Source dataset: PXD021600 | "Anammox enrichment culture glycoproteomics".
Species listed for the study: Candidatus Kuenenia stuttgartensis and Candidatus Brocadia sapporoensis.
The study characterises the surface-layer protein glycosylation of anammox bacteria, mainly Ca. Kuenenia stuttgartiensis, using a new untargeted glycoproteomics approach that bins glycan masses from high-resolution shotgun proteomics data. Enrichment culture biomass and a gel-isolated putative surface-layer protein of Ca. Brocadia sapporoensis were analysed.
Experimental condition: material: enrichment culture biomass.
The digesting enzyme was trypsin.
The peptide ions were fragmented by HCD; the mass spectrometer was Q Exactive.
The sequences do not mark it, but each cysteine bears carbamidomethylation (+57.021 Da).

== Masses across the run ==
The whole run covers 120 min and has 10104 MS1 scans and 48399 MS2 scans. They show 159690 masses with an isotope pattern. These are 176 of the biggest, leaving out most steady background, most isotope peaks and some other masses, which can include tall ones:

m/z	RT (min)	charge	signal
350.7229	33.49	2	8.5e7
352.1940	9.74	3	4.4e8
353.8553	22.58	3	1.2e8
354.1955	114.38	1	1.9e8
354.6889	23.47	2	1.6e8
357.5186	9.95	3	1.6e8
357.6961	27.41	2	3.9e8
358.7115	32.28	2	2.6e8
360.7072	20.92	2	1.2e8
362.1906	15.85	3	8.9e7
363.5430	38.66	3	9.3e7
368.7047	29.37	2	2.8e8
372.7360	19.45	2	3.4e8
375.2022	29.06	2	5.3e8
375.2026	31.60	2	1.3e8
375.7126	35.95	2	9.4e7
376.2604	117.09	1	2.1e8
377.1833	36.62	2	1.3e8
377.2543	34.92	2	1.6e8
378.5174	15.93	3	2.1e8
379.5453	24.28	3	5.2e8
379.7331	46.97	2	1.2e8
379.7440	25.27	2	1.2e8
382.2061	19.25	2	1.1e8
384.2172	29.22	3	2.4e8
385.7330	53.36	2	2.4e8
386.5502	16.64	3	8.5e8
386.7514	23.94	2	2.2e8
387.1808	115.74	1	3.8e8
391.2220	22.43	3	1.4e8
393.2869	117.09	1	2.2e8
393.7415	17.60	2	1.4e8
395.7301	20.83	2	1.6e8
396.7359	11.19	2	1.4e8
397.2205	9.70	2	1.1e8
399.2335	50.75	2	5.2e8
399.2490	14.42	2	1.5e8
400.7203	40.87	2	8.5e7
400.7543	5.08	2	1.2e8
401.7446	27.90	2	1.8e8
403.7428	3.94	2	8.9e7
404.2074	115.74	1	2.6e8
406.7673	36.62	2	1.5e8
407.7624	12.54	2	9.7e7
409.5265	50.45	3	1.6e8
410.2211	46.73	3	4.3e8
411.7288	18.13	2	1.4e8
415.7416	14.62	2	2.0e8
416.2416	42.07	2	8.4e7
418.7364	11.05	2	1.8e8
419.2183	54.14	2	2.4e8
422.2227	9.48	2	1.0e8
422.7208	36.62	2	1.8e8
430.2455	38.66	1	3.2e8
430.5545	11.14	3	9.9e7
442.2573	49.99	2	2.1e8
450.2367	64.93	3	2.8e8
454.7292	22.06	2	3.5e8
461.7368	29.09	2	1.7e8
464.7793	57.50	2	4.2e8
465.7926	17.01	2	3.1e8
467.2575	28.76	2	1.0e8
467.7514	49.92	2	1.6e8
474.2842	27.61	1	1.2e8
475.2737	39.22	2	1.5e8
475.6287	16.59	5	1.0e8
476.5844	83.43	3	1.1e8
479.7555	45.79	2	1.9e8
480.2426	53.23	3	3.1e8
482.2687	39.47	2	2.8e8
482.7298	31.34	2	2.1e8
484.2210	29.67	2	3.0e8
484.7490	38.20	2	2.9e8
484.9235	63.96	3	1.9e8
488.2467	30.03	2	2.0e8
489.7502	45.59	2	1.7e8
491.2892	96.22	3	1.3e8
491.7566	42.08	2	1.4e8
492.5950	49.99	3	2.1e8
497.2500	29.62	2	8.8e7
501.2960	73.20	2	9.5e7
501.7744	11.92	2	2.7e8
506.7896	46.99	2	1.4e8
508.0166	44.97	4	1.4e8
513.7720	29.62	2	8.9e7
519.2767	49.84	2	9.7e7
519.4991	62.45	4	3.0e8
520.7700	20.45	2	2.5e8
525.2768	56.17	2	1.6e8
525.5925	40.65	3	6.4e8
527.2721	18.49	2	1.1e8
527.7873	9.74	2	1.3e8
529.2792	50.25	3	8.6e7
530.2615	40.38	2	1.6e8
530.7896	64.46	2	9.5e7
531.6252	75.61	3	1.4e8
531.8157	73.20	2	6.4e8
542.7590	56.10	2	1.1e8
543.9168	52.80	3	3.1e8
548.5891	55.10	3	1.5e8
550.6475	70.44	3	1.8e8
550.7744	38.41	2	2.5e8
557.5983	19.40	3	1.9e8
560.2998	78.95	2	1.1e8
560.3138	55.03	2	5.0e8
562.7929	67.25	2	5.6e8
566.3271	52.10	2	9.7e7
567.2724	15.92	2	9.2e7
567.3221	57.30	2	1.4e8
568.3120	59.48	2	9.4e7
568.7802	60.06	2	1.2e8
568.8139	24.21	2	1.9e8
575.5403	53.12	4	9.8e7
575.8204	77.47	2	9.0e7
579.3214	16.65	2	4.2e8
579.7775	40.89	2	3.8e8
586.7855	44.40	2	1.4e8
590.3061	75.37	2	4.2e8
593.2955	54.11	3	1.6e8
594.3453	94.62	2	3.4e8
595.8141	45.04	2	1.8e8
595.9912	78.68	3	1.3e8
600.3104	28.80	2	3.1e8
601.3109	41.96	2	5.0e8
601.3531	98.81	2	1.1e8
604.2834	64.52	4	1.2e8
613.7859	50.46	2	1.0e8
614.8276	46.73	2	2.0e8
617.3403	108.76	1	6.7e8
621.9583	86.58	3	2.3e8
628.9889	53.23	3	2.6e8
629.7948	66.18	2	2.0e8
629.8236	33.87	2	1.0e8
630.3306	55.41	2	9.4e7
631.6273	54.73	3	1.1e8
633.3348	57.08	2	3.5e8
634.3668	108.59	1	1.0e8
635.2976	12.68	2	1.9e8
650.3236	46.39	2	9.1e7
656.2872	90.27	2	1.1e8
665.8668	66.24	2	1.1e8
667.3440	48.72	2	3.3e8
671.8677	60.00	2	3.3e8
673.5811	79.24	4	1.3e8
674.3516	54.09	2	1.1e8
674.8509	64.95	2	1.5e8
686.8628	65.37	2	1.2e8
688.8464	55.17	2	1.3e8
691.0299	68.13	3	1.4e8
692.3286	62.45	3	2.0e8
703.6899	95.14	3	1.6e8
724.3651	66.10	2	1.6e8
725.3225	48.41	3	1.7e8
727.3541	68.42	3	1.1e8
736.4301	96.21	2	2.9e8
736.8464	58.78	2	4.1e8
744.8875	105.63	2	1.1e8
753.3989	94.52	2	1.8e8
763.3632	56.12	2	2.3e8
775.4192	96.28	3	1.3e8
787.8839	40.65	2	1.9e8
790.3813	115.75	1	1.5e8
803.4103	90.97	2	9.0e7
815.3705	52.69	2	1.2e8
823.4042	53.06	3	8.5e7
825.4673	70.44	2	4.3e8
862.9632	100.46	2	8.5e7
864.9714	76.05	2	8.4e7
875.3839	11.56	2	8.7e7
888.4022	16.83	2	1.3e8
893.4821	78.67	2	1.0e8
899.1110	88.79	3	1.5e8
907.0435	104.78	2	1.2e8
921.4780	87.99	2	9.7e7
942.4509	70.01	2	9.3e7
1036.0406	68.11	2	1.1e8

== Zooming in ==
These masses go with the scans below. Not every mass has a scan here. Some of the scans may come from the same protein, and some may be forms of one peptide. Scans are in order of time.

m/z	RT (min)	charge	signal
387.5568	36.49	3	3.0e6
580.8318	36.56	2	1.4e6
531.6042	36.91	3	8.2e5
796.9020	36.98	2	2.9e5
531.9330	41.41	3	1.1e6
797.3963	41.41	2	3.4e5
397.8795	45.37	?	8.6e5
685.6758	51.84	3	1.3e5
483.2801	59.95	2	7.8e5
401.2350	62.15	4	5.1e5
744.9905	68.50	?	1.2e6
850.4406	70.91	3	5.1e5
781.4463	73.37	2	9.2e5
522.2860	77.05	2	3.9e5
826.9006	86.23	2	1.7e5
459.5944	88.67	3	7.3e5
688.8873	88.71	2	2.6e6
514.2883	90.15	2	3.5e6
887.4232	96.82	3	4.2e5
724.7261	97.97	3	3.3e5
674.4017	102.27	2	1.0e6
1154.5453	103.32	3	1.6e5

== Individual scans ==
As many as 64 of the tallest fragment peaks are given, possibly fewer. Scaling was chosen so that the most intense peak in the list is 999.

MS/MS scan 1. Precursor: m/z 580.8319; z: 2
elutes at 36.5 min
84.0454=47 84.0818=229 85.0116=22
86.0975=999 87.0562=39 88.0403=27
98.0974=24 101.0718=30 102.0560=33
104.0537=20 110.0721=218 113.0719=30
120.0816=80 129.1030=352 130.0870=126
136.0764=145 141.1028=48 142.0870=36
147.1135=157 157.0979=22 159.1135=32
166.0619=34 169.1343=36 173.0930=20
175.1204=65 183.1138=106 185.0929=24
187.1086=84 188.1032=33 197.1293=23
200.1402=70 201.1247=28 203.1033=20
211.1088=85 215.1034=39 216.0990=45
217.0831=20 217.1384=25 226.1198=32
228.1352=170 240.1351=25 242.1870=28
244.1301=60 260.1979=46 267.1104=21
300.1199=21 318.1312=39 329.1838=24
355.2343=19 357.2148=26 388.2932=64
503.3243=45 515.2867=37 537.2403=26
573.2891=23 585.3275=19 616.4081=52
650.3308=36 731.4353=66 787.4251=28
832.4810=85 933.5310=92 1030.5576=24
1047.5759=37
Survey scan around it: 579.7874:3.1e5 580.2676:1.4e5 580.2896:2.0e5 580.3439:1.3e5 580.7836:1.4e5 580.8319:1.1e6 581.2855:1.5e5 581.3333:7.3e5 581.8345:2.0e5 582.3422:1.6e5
ID: INTTDIDKLK - almost certain, 99%
Protein: CRISPR-associated protein Csh2 (KSMBR1_2764, Q1Q0Z6, Kuenenia stuttgartiensis)
Ions assigned: 147.1135: y1 | 260.1979: y2 | 388.2932: y3 | 503.3243: y4 | 616.4081: y5 | 731.4353: y6 | 832.4810: y7 | 933.5310: y8 | 1047.5759: y9 | 228.1352: b2 | 329.1838: b3 | 129.1030: y1-H2O | 130.0870: y1-NH3 | 242.1870: y2-H2O | 357.2148: y6-H2O++ | 1030.5576: y9-NH3 | 515.2867: y9-H2O++ | 211.1088: b2-NH3 | 200.1402: a2 | 185.0929: int TT-H2O | 188.1032: int NT-CO | 203.1033: int TT | 216.0990: int NT | 217.0831: int TD | 244.1301: int DK | 300.1199: int TTD-H2O | 318.1312: int TTD | 84.0818: K-NH3 immonium | 86.0975: L/I immonium | 87.0562: N immonium | 88.0403: D immonium

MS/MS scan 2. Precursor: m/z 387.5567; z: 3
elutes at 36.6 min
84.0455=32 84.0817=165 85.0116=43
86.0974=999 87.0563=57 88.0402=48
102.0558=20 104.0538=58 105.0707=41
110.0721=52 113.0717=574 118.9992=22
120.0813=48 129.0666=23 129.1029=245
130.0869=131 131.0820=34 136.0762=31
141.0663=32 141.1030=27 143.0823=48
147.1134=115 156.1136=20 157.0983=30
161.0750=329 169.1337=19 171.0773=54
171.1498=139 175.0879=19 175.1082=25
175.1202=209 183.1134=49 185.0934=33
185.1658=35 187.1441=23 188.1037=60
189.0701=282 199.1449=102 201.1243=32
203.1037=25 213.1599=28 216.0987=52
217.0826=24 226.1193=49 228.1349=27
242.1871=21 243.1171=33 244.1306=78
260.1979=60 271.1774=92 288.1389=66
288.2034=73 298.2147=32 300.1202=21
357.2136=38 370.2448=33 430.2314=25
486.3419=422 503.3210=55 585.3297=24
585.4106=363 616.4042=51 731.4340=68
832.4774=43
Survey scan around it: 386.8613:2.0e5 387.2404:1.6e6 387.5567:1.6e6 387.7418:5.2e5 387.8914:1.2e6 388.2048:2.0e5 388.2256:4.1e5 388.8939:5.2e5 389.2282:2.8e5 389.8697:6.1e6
Same neutral mass as scan 1, in a different charge state and at about the same time. Shared peaks include that scan's b2, y1, y2, y4, y5, y6 and y7.
ID: INTTDIDKLK - almost certain, 99%
Protein: CRISPR-associated protein Csh2 (KSMBR1_2764, Q1Q0Z6, Kuenenia stuttgartiensis)
Ions assigned: 147.1134: y1 | 260.1979: y2 | 503.3210: y4 | 616.4042: y5 | 731.4340: y6 | 832.4774: y7 | 228.1349: b2 | 430.2314: b4 | 129.1029: y1-H2O | 130.0869: y1-NH3 | 242.1871: y2-H2O | 357.2136: y6-H2O++ | 84.0817: K-NH3 immonium | 86.0974: L/I immonium | 87.0563: N immonium | 88.0402: D immonium

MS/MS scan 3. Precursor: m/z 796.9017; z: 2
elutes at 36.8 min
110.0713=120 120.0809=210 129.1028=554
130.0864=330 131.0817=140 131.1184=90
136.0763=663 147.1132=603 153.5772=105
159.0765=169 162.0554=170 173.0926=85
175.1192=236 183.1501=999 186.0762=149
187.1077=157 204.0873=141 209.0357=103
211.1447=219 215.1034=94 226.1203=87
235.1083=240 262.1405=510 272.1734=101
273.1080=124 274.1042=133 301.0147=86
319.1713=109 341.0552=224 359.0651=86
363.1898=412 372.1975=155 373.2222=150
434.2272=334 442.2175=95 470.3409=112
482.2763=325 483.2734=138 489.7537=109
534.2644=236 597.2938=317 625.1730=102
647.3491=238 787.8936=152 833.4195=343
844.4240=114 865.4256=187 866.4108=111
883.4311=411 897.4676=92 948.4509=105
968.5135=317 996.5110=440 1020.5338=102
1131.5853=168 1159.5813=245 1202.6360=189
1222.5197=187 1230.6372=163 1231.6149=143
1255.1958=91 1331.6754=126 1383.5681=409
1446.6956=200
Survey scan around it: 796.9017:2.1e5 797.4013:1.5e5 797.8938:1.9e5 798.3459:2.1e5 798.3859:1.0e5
ID: RLPDENGTIYATDK - almost certain, 99%
Protein: CRISPR-associated protein Csh2 (KSMBR1_2764, Q1Q0Z6, Kuenenia stuttgartiensis)
Ions assigned: 147.1132: y1 | 262.1405: y2 | 363.1898: y3 | 434.2272: y4 | 597.2938: y5 | 482.2763: b4 | 883.4311: b8 | 442.2175: b8++ | 996.5110: b9 | 1159.5813: b10 | 1230.6372: b11 | 1331.6754: b12 | 1446.6956: b13 | 129.1028: y1-H2O | 130.0864: y1-NH3 | 865.4256: b8-H2O | 866.4108: b8-NH3 | 489.7537: b9-H2O++ | 1131.5853: a10 | 787.8936: prec-H2O++ | 136.0763: Y immonium

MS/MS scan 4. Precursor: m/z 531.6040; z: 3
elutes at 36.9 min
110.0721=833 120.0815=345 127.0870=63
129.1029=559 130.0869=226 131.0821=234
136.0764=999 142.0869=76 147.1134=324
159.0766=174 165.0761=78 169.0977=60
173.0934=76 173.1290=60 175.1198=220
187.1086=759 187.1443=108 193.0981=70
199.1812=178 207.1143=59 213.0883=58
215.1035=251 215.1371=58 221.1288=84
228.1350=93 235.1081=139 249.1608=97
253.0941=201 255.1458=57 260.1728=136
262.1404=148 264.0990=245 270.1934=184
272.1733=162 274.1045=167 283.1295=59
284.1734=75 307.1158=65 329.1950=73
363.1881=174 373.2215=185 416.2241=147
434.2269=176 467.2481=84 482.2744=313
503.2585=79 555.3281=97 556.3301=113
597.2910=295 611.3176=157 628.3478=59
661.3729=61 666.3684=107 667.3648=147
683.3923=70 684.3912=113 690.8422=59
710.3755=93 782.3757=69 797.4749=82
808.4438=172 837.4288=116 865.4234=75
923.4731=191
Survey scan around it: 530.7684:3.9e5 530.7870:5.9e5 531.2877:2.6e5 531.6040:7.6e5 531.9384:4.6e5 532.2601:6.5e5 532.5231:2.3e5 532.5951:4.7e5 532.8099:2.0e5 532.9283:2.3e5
The same neutral mass as scan 3, at another charge and at about the same time. The peaks in common include that scan's b4, y1, y2, y3, y4 and y5.
ID: RLPDENGTIYATDK - almost certain, 99%
Protein: CRISPR-associated protein Csh2 (KSMBR1_2764, Q1Q0Z6, Kuenenia stuttgartiensis)
Ions assigned: 147.1134: y1 | 262.1404: y2 | 363.1881: y3 | 434.2269: y4 | 597.2910: y5 | 710.3755: y6 | 270.1934: b2 | 482.2744: b4 | 611.3176: b5 | 782.3757: b7 | 129.1029: y1-H2O | 130.0869: y1-NH3 | 173.0934: y3-H2O++ | 127.0870: b2-NH3++ | 175.1198: b3-H2O++ | 865.4234: b8-H2O | 136.0764: Y immonium

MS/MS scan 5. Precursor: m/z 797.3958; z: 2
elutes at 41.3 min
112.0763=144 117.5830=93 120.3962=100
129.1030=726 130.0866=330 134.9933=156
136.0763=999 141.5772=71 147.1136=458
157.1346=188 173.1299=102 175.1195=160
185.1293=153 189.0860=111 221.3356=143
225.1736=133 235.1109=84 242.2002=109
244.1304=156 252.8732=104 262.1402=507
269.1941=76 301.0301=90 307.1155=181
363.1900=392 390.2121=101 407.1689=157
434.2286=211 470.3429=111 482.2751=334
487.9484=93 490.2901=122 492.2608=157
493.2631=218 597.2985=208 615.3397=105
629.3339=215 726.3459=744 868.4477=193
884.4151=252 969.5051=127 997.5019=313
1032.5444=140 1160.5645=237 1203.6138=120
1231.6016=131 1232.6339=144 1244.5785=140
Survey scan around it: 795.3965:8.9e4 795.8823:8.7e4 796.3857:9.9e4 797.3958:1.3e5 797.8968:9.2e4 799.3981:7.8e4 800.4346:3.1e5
Relative to scan 4, this peptide measures about 0.99 Da heavier. The peaks in common include scan 4's b4, y1, y2, y3 and y4.
ID: RLPDEN[Deamidated]GTIYATDK - almost certain, 99%
Protein: CRISPR-associated protein Csh2 (KSMBR1_2764, Q1Q0Z6, Kuenenia stuttgartiensis)
Ions assigned: 147.1136: y1 | 262.1402: y2 | 363.1900: y3 | 434.2286: y4 | 868.4477: y8 | 482.2751: b4 | 726.3459: b6 | 884.4151: b8 | 997.5019: b9 | 1160.5645: b10 | 1231.6016: b11 | 129.1030: y1-H2O | 130.0866: y1-NH3 | 244.1304: y2-H2O | 242.2002: a2 | 969.5051: a9 | 1203.6138: a11 | 235.1109: int YA | 136.0763: Y immonium

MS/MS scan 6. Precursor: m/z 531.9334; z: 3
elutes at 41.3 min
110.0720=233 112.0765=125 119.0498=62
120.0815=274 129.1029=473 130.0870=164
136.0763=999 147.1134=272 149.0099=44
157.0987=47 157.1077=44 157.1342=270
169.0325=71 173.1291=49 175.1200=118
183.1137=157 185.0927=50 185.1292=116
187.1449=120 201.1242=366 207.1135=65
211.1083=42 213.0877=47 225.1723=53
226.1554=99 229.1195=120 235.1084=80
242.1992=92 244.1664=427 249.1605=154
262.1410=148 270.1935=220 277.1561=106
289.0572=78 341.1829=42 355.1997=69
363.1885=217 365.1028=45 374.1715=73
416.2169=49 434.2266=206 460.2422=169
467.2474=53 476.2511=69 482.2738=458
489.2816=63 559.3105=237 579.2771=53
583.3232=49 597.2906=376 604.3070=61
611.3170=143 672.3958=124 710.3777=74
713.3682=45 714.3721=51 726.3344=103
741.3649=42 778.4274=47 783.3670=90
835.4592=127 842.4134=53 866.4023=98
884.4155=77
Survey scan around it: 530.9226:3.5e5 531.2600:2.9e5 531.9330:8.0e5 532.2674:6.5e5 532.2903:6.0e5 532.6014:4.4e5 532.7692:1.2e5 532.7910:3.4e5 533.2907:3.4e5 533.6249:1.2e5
The same neutral mass as scan 5, at another charge and at about the same time. Shared peaks include scan 5's b4, b8, y1, y2, y3 and y4.
ID: RLPDEN[Deamidated]GTIYATDK - almost certain, 99%
Protein: CRISPR-associated protein Csh2 (KSMBR1_2764, Q1Q0Z6, Kuenenia stuttgartiensis)
Ions assigned: 147.1134: y1 | 262.1410: y2 | 363.1885: y3 | 434.2266: y4 | 597.2906: y5 | 710.3777: y6 | 270.1935: b2 | 482.2738: b4 | 611.3170: b5 | 783.3670: b7 | 884.4155: b8 | 129.1029: y1-H2O | 130.0870: y1-NH3 | 416.2169: y4-H2O | 579.2771: y5-H2O | 175.1200: b3-H2O++ | 866.4023: b8-H2O | 242.1992: a2 | 583.3232: a5 | 185.0927: int PD-CO | 207.1135: int YA-CO | 213.0877: int PD | 235.1084: int YA | 249.1605: int IY-CO | 277.1561: int IY | 136.0763: Y immonium

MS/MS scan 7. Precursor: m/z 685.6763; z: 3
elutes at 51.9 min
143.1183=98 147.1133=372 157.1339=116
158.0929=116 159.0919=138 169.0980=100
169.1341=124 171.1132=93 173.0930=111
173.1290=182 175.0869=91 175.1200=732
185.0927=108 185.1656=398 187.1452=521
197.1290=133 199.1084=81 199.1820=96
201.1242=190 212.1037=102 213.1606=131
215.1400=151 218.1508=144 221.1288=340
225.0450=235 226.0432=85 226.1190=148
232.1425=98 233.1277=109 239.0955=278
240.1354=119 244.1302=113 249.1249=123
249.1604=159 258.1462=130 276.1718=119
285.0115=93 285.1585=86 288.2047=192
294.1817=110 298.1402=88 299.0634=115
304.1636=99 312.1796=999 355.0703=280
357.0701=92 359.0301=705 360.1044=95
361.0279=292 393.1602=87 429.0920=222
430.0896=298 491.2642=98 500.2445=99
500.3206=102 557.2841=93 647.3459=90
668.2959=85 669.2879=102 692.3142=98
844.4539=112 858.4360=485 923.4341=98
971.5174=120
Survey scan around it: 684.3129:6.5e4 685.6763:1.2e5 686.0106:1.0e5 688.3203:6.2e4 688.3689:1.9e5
ID: TFKEDN[Deamidated]GKYLPNTLEER - more likely than not, 70%
Protein: CRISPR-associated protein Csh2 (KSMBR1_2764, Q1Q0Z6, Kuenenia stuttgartiensis), if the peptide is right
Ions assigned: 175.1200: y1 | 304.1636: y2 | 647.3459: y5 | 858.4360: y7 | 971.5174: y8 | 249.1249: b2 | 158.0929: y1-NH3 | 221.1288: a2

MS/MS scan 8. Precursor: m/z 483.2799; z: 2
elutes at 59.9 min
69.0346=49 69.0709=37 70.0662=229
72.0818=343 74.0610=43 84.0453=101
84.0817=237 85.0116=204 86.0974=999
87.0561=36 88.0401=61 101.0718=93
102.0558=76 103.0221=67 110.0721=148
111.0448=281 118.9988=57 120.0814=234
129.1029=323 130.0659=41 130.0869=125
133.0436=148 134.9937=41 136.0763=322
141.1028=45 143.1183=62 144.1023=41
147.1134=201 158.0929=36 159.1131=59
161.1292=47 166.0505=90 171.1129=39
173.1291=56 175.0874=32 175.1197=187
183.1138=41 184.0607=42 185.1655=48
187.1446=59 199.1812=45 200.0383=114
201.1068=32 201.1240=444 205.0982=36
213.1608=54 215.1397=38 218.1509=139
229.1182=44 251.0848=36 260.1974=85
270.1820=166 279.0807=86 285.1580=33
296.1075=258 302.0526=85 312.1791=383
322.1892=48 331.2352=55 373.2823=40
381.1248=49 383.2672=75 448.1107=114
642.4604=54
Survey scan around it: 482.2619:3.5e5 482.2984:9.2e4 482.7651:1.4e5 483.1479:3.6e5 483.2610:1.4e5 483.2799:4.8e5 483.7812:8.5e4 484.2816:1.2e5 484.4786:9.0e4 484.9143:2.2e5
ID: CYGIVLIK - almost certain, 99%
Protein: CRISPR-associated protein Csh2 (KSMBR1_2764, Q1Q0Z6, Kuenenia stuttgartiensis)
Ions assigned: 147.1134: y1 | 260.1974: y2 | 373.2823: y3 | 642.4604: y6 | 381.1248: b3 | 129.1029: y1-H2O | 130.0869: y1-NH3 | 133.0436: a1 | 296.1075: a2 | 270.1820: int GIV | 383.2672: int GIVL | 72.0818: V immonium | 84.0817: K-NH3 immonium | 86.0974: L/I immonium | 136.0763: Y immonium

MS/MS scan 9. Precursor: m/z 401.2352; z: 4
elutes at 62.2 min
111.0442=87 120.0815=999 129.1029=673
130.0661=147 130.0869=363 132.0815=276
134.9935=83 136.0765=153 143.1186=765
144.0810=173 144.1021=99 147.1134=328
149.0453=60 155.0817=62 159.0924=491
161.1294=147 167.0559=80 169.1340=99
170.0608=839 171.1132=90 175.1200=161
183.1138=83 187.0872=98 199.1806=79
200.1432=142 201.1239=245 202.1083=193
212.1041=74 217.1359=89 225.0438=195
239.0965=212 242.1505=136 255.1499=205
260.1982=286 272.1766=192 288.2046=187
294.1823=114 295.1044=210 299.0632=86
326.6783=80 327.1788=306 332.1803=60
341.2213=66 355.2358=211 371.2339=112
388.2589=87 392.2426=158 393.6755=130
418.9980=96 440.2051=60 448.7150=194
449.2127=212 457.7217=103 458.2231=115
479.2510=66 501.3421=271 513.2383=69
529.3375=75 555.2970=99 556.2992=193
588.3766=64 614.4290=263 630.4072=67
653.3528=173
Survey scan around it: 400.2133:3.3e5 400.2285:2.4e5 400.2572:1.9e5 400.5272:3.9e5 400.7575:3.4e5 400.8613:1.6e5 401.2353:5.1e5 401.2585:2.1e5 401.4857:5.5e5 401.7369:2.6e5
ID: INTTDIDKLKEALK - about even, 60%
Protein: CRISPR-associated protein Csh2 (KSMBR1_2764, Q1Q0Z6, Kuenenia stuttgartiensis), if the peptide is right
Ions assigned: 147.1134: y1 | 260.1982: y2 | 588.3766: y5 | 529.3375: y9++ | 129.1029: y1-H2O | 130.0869: y1-NH3 | 200.1432: a2

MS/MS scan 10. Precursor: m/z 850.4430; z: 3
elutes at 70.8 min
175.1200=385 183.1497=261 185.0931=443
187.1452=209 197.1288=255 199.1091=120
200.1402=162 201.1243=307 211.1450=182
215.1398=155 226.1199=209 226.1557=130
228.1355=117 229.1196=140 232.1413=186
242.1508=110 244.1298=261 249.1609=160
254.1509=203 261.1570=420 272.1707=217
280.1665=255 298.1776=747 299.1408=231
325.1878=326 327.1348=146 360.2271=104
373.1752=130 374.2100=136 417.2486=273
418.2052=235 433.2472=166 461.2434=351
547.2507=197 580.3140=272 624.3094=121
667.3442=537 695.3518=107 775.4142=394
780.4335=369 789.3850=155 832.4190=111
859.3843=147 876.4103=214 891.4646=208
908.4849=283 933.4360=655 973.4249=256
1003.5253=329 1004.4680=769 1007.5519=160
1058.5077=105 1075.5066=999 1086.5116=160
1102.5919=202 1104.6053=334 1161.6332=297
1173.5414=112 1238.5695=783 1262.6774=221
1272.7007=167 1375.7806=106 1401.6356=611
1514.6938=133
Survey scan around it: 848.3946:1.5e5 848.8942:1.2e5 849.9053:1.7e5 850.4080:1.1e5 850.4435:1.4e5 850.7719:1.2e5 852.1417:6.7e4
ID: SGVEEDNKNISLTGPVQISYGVNK isolated at M+1 - almost certain, 99%
Protein: CRISPR-associated protein Csh2 (KSMBR1_2764, Q1Q0Z6, Kuenenia stuttgartiensis)
Ions assigned: 261.1570: y2 | 360.2271: y3 | 417.2486: y4 | 580.3140: y5 | 667.3442: y6 | 780.4335: y7 | 908.4849: y8 | 1007.5519: y9 | 1104.6053: y10 | 1161.6332: y11 | 1262.6774: y12 | 1375.7806: y13 | 244.1298: b3 | 373.1752: b4 | 859.3843: b8 | 973.4249: b9 | 1086.5116: b10 | 1173.5414: b11 | 891.4646: y8-NH3 | 226.1199: b3-H2O | 254.1509: int GPV | 325.1878: int PVQ

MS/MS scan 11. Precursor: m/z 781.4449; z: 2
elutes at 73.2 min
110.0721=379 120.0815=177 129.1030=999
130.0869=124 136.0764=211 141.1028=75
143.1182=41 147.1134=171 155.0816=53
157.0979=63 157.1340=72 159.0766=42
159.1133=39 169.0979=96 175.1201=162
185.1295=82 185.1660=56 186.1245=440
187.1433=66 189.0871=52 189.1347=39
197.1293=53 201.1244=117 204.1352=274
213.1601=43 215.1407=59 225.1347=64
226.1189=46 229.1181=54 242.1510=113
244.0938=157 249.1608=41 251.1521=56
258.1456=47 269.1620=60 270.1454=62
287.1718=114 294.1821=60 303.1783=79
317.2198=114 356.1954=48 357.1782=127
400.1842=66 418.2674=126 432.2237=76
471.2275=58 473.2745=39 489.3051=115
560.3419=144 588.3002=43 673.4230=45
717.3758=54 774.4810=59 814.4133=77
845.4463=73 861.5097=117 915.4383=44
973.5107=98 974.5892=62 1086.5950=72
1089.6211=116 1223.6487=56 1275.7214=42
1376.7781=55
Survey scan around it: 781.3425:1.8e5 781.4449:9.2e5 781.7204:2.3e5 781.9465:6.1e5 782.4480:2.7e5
ID: GKTSVDLSTIAATLGK - almost certain, 99%
Protein: CRISPR-associated protein Csh2 (KSMBR1_2764, Q1Q0Z6, Kuenenia stuttgartiensis)
Ions assigned: 147.1134: y1 | 204.1352: y2 | 317.2198: y3 | 418.2674: y4 | 489.3051: y5 | 560.3419: y6 | 673.4230: y7 | 774.4810: y8 | 861.5097: y9 | 974.5892: y10 | 1089.6211: y11 | 1275.7214: y13 | 1376.7781: y14 | 186.1245: b2 | 287.1718: b3 | 473.2745: b5 | 588.3002: b6 | 129.1030: y1-H2O | 130.0869: y1-NH3 | 169.0979: b2-NH3 | 269.1620: b3-H2O | 270.1454: b3-NH3 | 356.1954: b4-H2O | 357.1782: b4-NH3

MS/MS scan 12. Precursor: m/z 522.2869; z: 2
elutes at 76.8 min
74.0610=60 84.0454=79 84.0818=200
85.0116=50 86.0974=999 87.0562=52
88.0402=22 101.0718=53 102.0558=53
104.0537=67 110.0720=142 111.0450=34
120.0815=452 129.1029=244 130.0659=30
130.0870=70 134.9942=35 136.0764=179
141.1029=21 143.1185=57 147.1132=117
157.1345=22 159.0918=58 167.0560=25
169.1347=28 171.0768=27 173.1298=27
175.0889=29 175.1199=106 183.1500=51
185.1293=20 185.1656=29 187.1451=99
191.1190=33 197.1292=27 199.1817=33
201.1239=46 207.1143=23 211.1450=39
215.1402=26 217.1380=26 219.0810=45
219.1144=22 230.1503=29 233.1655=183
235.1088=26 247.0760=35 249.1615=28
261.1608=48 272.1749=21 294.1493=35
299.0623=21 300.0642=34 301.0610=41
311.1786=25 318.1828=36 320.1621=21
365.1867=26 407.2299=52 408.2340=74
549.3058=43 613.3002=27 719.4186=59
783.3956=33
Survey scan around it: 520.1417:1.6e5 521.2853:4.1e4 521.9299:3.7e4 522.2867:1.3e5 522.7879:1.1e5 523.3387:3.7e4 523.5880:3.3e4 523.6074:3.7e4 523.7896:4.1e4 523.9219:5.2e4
ID: LFGITFAM[Oxidation]K - almost certain, 99%
Protein: CRISPR-associated protein Csh2 (KSMBR1_2764, Q1Q0Z6, Kuenenia stuttgartiensis)
Ions assigned: 147.1132: y1 | 294.1493: y2 | 365.1867: y3 | 613.3002: y5 | 261.1608: b2 | 318.1828: b3 | 129.1029: y1-H2O | 130.0870: y1-NH3 | 230.1503: y2-CH4SO | 549.3058: y5-CH4SO | 233.1655: a2 | 187.1451: int IT-CO | 191.1190: int FA-CO | 197.1292: int IT-H2O | 215.1402: int IT | 219.0810: int AM[Oxidation] | 219.1144: int FA | 320.1621: int TFA | 74.0610: T immonium | 84.0818: K-NH3 immonium | 86.0974: L/I immonium | 104.0537: M immonium | 120.0815: F immonium

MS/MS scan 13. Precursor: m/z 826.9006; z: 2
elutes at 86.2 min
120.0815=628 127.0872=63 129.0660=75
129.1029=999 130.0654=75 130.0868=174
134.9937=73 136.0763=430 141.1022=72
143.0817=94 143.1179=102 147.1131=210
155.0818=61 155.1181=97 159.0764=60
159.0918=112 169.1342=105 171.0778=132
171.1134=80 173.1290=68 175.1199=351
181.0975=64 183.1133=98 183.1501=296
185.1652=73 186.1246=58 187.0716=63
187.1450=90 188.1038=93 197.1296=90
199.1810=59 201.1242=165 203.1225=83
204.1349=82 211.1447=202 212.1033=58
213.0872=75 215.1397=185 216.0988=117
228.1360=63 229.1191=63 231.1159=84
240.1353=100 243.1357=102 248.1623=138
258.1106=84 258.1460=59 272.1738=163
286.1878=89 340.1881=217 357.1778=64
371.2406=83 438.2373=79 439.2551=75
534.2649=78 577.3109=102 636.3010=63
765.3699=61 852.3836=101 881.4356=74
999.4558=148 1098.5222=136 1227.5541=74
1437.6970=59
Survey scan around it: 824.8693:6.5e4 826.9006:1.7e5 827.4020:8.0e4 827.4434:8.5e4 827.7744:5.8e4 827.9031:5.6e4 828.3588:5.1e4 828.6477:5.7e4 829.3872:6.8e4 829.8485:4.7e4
ID: NTPLEVFSECIDTK - almost certain, 99%
Protein: CRISPR-associated protein Csh2 (KSMBR1_2764, Q1Q0Z6, Kuenenia stuttgartiensis)
Ions assigned: 147.1131: y1 | 248.1623: y2 | 636.3010: y5 | 852.3836: y7 | 999.4558: y8 | 1098.5222: y9 | 1227.5541: y10 | 1437.6970: y12 | 216.0988: b2 | 129.1029: y1-H2O | 130.0868: y1-NH3 | 188.1038: a2 | 340.1881: int PLE | 439.2551: int PLEV | 120.0815: F immonium

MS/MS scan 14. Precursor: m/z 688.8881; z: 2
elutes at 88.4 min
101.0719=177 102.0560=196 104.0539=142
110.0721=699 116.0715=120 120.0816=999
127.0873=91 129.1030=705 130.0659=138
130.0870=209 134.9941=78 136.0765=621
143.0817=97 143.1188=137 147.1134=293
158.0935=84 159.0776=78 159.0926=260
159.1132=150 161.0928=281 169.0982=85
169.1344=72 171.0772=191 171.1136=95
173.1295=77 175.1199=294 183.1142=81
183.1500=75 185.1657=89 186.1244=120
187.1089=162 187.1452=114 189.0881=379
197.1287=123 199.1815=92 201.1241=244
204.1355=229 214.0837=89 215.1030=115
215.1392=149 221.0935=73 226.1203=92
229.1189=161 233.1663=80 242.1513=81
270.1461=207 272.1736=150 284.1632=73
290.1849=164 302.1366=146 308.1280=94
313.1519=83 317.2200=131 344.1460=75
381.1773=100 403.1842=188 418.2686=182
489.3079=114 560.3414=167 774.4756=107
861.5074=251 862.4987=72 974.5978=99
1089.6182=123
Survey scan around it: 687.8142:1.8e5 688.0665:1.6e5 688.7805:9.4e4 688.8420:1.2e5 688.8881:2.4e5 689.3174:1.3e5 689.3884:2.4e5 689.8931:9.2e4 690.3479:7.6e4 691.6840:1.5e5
Relative to scan 11, this peptide measures about 185.11 Da lighter. The peaks in common include scan 11's y3, y4, y5, y6, y8, y9, y10 and y11. Shifted by that mass: that scan's b6 to 403.1842 (b4 here).
ID: TSVDLSTIAATLGK - almost certain, 99%
Protein: CRISPR-associated protein Csh2 (KSMBR1_2764, Q1Q0Z6, Kuenenia stuttgartiensis)
Ions assigned: 147.1134: y1 | 204.1355: y2 | 317.2200: y3 | 418.2686: y4 | 489.3079: y5 | 560.3414: y6 | 774.4756: y8 | 861.5074: y9 | 974.5978: y10 | 1089.6182: y11 | 189.0881: b2 | 403.1842: b4 | 129.1030: y1-H2O | 130.0870: y1-NH3 | 186.1244: y2-H2O | 187.1089: y2-NH3 | 171.0772: b2-H2O | 270.1461: b3-H2O | 161.0928: a2 | 302.1366: int SVD

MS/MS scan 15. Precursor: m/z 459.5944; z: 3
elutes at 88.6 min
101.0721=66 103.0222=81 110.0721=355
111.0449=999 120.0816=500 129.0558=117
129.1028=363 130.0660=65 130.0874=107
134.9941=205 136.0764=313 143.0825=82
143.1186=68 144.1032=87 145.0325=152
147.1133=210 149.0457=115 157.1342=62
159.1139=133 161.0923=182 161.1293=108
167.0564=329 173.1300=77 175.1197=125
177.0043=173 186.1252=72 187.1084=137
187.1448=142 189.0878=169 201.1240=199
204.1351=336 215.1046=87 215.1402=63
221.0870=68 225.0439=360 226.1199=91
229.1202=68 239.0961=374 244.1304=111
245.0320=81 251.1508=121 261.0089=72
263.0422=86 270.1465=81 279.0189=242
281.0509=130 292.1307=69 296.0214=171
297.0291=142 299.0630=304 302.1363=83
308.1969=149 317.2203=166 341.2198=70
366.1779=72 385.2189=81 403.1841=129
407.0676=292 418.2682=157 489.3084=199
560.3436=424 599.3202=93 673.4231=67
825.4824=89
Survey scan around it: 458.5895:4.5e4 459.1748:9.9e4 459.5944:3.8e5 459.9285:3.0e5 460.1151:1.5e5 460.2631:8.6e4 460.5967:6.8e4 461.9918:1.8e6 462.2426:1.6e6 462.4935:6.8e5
The same neutral mass as scan 14, at another charge and at about the same time. Recurring here: that scan's b2, b4, y1, y2, y3, y4, y5 and y6.
ID: TSVDLSTIAATLGK - almost certain, 99%
Protein: CRISPR-associated protein Csh2 (KSMBR1_2764, Q1Q0Z6, Kuenenia stuttgartiensis)
Ions assigned: 147.1133: y1 | 204.1351: y2 | 317.2203: y3 | 159.1139: y3++ | 418.2682: y4 | 489.3084: y5 | 560.3436: y6 | 673.4231: y7 | 189.0878: b2 | 403.1841: b4 | 129.1028: y1-H2O | 130.0874: y1-NH3 | 186.1252: y2-H2O | 187.1084: y2-NH3 | 201.1240: y4-NH3++ | 270.1465: b3-H2O | 161.0923: a2 | 226.1199: int AAT-H2O | 244.1304: int AAT | 302.1363: int SVD

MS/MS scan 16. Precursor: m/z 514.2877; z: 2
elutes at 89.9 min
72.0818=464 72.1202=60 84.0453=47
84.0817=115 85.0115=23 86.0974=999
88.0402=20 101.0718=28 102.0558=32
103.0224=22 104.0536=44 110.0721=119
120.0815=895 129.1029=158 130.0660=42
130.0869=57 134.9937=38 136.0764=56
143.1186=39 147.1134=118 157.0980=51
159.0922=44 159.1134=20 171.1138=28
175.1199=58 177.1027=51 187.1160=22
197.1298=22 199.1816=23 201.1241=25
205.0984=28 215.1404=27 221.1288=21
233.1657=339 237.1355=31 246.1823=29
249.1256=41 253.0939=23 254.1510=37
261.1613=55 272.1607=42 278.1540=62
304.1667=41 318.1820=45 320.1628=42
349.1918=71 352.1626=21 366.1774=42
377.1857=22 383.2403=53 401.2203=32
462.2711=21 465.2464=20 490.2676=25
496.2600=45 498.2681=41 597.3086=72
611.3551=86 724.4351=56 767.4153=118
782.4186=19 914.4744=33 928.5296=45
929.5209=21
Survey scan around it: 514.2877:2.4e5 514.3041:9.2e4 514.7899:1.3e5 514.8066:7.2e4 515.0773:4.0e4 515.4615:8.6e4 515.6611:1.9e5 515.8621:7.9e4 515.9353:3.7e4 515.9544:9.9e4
Relative to scan 12, this peptide measures about 16.00 Da lighter. Shared peaks include scan 12's b2, b3 and y1. Moved by the same mass: scan 12's y2 to 278.1540, y3 to 349.1918, y5 to 597.3086.
ID: LFGITFAMK - almost certain, 99%
Protein: CRISPR-associated protein Csh2 (KSMBR1_2764, Q1Q0Z6, Kuenenia stuttgartiensis)
Ions assigned: 147.1134: y1 | 278.1540: y2 | 349.1918: y3 | 496.2600: y4 | 597.3086: y5 | 767.4153: y7 | 261.1613: b2 | 318.1820: b3 | 129.1029: y1-H2O | 130.0869: y1-NH3 | 233.1657: a2 | 143.1186: int GI-CO | 171.1138: int GI | 177.1027: int FG-CO | 197.1298: int IT-H2O | 205.0984: int FG | 215.1404: int IT | 221.1288: int TF-CO | 249.1256: int TF | 254.1510: int GIT-H2O | 272.1607: int GIT | 320.1628: int TFA | 84.0817: K-NH3 immonium | 86.0974: L/I immonium | 104.0536: M immonium | 120.0815: F immonium

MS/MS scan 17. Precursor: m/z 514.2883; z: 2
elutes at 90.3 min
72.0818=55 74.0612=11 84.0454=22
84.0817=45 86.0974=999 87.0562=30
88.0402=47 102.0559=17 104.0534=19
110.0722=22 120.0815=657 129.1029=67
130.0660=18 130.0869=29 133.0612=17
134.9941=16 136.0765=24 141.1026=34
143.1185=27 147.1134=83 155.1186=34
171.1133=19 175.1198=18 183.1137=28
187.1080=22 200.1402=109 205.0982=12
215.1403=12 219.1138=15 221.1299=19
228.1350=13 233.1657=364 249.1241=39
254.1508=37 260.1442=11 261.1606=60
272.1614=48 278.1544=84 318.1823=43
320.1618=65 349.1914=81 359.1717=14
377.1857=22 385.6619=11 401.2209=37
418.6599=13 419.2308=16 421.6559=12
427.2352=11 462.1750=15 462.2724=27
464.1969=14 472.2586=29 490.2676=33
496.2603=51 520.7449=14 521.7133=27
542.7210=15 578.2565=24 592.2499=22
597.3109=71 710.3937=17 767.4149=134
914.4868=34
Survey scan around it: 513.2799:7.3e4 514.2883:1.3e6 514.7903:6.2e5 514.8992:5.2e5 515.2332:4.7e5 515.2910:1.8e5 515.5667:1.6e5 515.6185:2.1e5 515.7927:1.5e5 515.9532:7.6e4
Same precursor as scan 16 and at about the same time. Shared peaks include scan 16's b2, b3, y1, y2, y3, y4, y5 and y7.
ID: LFGITFAMK - almost certain, 99%
Protein: CRISPR-associated protein Csh2 (KSMBR1_2764, Q1Q0Z6, Kuenenia stuttgartiensis)
Ions assigned: 147.1134: y1 | 278.1544: y2 | 349.1914: y3 | 496.2603: y4 | 597.3109: y5 | 710.3937: y6 | 767.4149: y7 | 914.4868: y8 | 261.1606: b2 | 318.1823: b3 | 129.1029: y1-H2O | 130.0869: y1-NH3 | 260.1442: y2-H2O | 233.1657: a2 | 143.1185: int GI-CO | 171.1133: int GI | 205.0982: int FG | 215.1403: int IT | 219.1138: int FA | 221.1299: int TF-CO | 249.1241: int TF | 254.1508: int GIT-H2O | 272.1614: int GIT | 320.1618: int TFA | 419.2308: int FGIT | 74.0612: T immonium | 84.0817: K-NH3 immonium | 86.0974: L/I immonium | 104.0534: M immonium | 120.0815: F immonium

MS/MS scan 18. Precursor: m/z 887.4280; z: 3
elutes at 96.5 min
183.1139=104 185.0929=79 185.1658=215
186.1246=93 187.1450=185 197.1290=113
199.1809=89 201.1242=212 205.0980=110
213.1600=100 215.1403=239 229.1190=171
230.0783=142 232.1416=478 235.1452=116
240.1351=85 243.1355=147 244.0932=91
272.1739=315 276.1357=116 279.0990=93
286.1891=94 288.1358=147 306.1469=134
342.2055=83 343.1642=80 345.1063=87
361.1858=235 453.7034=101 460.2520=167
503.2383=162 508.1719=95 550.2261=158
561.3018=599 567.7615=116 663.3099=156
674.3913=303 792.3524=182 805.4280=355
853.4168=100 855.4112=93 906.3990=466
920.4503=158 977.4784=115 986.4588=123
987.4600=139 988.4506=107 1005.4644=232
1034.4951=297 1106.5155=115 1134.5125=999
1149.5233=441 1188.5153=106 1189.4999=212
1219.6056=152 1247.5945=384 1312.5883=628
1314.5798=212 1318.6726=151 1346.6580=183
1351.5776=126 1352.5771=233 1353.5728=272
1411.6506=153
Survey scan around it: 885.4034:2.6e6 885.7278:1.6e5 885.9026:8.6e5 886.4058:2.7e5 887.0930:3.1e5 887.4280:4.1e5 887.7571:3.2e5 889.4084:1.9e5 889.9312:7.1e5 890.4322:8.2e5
ID: YRDDIENVELVYDNDMITVEGR isolated at M+2 - almost certain, 99%
Protein: CRISPR-associated protein Csh2 (KSMBR1_2764, Q1Q0Z6, Kuenenia stuttgartiensis)
Ions assigned: 232.1416: y2 | 361.1858: y3 | 460.2520: y4 | 561.3018: y5 | 674.3913: y6 | 805.4280: y7 | 920.4503: y8 | 1034.4951: y9 | 1149.5233: y10 | 1312.5883: y11 | 1411.6506: y12 | 550.2261: b4 | 663.3099: b5 | 792.3524: b6 | 906.3990: b7 | 453.7034: b7++ | 1005.4644: b8 | 503.2383: b8++ | 1134.5125: b9 | 567.7615: b9++ | 1247.5945: b10 | 1346.6580: b11 | 987.4600: b8-H2O | 988.4506: b8-NH3 | 977.4784: a8 | 1106.5155: a9 | 1219.6056: a10 | 1318.6726: a11 | 183.1139: int TV-H2O | 185.1658: int LV-CO | 187.1450: int IT-CO | 197.1290: int IT-H2O | 201.1242: int TV | 213.1600: int LV | 215.1403: int IT | 229.1190: int DI | 230.0783: int DN | 243.1355: int IE | 244.0932: int EN | 279.0990: int YD | 342.2055: int VEL | 343.1642: int ENV | 345.1063: int DND | 508.1719: int YDND

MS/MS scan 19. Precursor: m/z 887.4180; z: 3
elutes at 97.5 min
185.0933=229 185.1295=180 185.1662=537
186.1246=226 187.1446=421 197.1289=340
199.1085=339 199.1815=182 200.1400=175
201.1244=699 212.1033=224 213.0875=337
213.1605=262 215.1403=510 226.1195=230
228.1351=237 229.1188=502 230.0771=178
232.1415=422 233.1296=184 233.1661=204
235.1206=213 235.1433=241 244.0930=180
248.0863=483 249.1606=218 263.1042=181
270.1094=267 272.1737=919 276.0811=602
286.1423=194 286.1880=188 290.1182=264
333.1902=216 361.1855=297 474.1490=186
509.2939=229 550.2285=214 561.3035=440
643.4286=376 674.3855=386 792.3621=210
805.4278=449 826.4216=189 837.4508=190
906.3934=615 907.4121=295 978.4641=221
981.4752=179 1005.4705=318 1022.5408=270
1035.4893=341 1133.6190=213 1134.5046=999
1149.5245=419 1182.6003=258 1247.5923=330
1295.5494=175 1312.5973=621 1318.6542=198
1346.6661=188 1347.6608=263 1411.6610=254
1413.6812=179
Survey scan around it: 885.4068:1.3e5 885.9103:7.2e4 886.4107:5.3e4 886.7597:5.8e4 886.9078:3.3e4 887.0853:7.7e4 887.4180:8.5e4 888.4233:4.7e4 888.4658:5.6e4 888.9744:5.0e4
ID: YRDDIENVELVYDNDMITVEGR isolated at M+2 - almost certain, 99%
Protein: CRISPR-associated protein Csh2 (KSMBR1_2764, Q1Q0Z6, Kuenenia stuttgartiensis)
Ions assigned: 232.1415: y2 | 361.1855: y3 | 561.3035: y5 | 674.3855: y6 | 805.4278: y7 | 1149.5245: y10 | 1312.5973: y11 | 1411.6610: y12 | 550.2285: b4 | 792.3621: b6 | 906.3934: b7 | 1005.4705: b8 | 1134.5046: b9 | 1247.5923: b10 | 1346.6661: b11 | 1295.5494: y11-NH3 | 286.1423: int VEG | 1347.6608: b11 isotope

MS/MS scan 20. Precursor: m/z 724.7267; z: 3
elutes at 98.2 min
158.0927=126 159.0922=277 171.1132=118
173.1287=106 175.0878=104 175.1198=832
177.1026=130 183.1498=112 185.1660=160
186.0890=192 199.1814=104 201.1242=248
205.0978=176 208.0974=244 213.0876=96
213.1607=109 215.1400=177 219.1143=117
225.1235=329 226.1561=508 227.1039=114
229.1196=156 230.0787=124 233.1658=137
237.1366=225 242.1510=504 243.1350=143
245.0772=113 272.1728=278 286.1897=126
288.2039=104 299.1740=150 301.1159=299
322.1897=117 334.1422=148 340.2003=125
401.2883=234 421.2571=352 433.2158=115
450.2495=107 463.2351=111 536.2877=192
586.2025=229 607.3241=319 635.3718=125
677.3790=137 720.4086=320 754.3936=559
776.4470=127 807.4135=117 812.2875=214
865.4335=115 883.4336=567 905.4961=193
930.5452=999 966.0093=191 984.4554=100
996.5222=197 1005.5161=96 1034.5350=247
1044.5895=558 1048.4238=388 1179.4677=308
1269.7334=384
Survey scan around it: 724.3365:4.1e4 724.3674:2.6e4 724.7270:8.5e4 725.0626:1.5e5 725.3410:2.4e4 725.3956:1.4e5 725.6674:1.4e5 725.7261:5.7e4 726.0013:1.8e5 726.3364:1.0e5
ID: unidentified

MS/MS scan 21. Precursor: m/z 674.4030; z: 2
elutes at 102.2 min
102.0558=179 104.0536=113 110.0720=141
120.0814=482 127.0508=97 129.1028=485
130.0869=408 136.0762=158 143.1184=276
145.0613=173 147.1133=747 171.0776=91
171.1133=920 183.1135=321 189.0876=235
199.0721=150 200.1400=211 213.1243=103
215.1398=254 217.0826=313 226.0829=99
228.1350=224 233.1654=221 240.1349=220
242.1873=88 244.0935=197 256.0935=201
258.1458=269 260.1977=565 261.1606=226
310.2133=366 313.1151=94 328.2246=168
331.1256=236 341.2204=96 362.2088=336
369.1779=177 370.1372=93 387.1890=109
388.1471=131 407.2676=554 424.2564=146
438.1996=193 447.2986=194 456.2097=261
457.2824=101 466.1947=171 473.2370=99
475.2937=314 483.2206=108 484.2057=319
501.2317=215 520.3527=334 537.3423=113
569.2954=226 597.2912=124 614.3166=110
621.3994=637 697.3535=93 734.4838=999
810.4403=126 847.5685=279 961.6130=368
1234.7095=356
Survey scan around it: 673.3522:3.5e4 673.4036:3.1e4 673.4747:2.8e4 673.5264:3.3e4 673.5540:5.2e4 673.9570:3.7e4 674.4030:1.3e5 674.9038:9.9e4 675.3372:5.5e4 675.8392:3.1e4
ID: IGSENILTLFIK - almost certain, 99%
Protein: CRISPR-associated protein Csh2 (KSMBR1_2764, Q1Q0Z6, Kuenenia stuttgartiensis)
Ions assigned: 147.1133: y1 | 260.1977: y2 | 407.2676: y3 | 520.3527: y4 | 621.3994: y5 | 734.4838: y6 | 847.5685: y7 | 961.6130: y8 | 1234.7095: y11 | 171.1133: b2 | 258.1458: b3 | 387.1890: b4 | 501.2317: b5 | 614.3166: b6 | 129.1028: y1-H2O | 130.0869: y1-NH3 | 242.1873: y2-H2O | 240.1349: b3-H2O | 369.1779: b4-H2O | 483.2206: b5-H2O | 484.2057: b5-NH3 | 597.2912: b6-NH3 | 810.4403: b8-H2O | 143.1184: a2 | 473.2370: a5 | 127.0508: int GS-H2O | 145.0613: int GS | 189.0876: int SE-CO | 199.0721: int SE-H2O | 200.1400: int NI-CO | 215.1398: int LT | 217.0826: int SE | 226.0829: int EN-H2O | 228.1350: int NI | 233.1654: int LF-CO | 244.0935: int EN | 261.1606: int LF | 310.2133: int ILT-H2O | 313.1151: int SEN-H2O | 328.2246: int ILT | 331.1256: int SEN | 341.2204: int NIL | 362.2088: int TLF | 388.1471: int GSEN | 475.2937: int LTLF | 102.0558: E immonium | 120.0814: F immonium

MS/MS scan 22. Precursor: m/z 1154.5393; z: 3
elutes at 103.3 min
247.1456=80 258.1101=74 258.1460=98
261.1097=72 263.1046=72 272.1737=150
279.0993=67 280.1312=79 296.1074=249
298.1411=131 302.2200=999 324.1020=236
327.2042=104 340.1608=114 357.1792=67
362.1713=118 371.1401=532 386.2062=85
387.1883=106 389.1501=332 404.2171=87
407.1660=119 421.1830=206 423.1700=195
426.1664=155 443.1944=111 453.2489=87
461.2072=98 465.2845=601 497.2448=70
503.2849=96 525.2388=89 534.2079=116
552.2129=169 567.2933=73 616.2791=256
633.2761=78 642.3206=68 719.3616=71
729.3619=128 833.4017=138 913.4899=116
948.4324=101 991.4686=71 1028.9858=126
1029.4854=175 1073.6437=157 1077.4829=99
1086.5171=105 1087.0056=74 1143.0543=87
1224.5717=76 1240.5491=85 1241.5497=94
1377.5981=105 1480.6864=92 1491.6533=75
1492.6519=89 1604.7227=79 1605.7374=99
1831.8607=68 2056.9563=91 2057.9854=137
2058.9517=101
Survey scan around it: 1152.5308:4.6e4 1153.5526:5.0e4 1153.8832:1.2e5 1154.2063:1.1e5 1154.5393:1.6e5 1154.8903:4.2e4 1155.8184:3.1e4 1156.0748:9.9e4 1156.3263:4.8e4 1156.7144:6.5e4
ID: EVCYVYDFVIN[Deamidated]PQNILNHYEDNSEVQEK isolated at M+2 - more likely than not, 70%; else EVCYVYDFVINPQNILNHYEDNSEVQEK isolated at M+3 - less likely, 15%
The 1 Da shift has two readings: isotope or deamidation.
Protein: CRISPR-associated protein Csh2 (KSMBR1_2764, Q1Q0Z6, Kuenenia stuttgartiensis)
Ions assigned for the leading candidate: 404.2171: y3 | 503.2849: y4 | 719.3616: y6 | 833.4017: y7 | 948.4324: y8 | 1077.4829: y9 | 1240.5491: y10 | 1377.5981: y11 | 1491.6533: y12 | 1604.7227: y13 | 1831.8607: y15 | 2056.9563: y17 | 1028.9858: y17++ | 1086.5171: y18++ | 1143.0543: y19++ | 389.1501: b3 | 552.2129: b4 | 258.1460: y2-H2O | 386.2062: y3-H2O | 387.1883: y3-NH3 | 371.1401: b3-H2O | 534.2079: b4-H2O | 633.2761: b5-H2O | 340.1608: int PQN | 357.1792: int EVQ | 362.1713: int DFV | 423.1700: int VCY | 426.1664: int YDF | 453.2489: int PQNI | 525.2388: int VYDF | 1029.4854: y17++ isotope | 1241.5497: y10 isotope | 1492.6519: y12 isotope | 1605.7374: y13 isotope

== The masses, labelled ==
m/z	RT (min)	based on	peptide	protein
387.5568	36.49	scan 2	INTTDIDKLK	CRISPR-associated protein Csh2 (Q1Q0Z6)
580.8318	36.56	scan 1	INTTDIDKLK	CRISPR-associated protein Csh2 (Q1Q0Z6)
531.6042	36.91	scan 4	RLPDENGTIYATDK	CRISPR-associated protein Csh2 (Q1Q0Z6)
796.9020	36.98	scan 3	RLPDENGTIYATDK	CRISPR-associated protein Csh2 (Q1Q0Z6)
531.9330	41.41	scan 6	RLPDEN[Deamidated]GTIYATDK	CRISPR-associated protein Csh2 (Q1Q0Z6)
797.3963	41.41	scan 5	RLPDEN[Deamidated]GTIYATDK	CRISPR-associated protein Csh2 (Q1Q0Z6)
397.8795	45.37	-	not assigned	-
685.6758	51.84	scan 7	TFKEDN[Deamidated]GKYLPNTLEER (uncertain)	CRISPR-associated protein Csh2 (Q1Q0Z6), if the peptide is right
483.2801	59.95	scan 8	CYGIVLIK	CRISPR-associated protein Csh2 (Q1Q0Z6)
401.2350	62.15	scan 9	INTTDIDKLKEALK (uncertain)	CRISPR-associated protein Csh2 (Q1Q0Z6), if the peptide is right
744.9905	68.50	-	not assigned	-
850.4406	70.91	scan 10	SGVEEDNKNISLTGPVQISYGVNK isolated at M+1	CRISPR-associated protein Csh2 (Q1Q0Z6)
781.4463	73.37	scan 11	GKTSVDLSTIAATLGK	CRISPR-associated protein Csh2 (Q1Q0Z6)
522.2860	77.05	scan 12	LFGITFAM[Oxidation]K	CRISPR-associated protein Csh2 (Q1Q0Z6)
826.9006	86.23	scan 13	NTPLEVFSECIDTK	CRISPR-associated protein Csh2 (Q1Q0Z6)
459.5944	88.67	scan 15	TSVDLSTIAATLGK	CRISPR-associated protein Csh2 (Q1Q0Z6)
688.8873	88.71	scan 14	TSVDLSTIAATLGK	CRISPR-associated protein Csh2 (Q1Q0Z6)
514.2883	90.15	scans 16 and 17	LFGITFAMK	CRISPR-associated protein Csh2 (Q1Q0Z6)
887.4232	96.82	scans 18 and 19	YRDDIENVELVYDNDMITVEGR isolated at M+2	CRISPR-associated protein Csh2 (Q1Q0Z6)
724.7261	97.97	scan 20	not assigned	-
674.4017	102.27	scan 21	IGSENILTLFIK	CRISPR-associated protein Csh2 (Q1Q0Z6)
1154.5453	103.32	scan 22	EVCYVYDFVIN[Deamidated]PQNILNHYEDNSEVQEK isolated at M+2 (uncertain)	CRISPR-associated protein Csh2 (Q1Q0Z6)

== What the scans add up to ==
- Scans 1, 2, 3, 4, 5, 6, 8, 10, 11, 12, 13, 14, 15, 16, 17, 18, 19, 21 and 22: 11 peptides of CRISPR-associated protein Csh2 (KSMBR1_2764, Q1Q0Z6, Kuenenia stuttgartiensis). These scans cover residues 22-29, 45-58, 107-153, 187-214, 217-226, 242-253 and 276-313 of its 326 residues. Scans 7 and 9 may belong here too.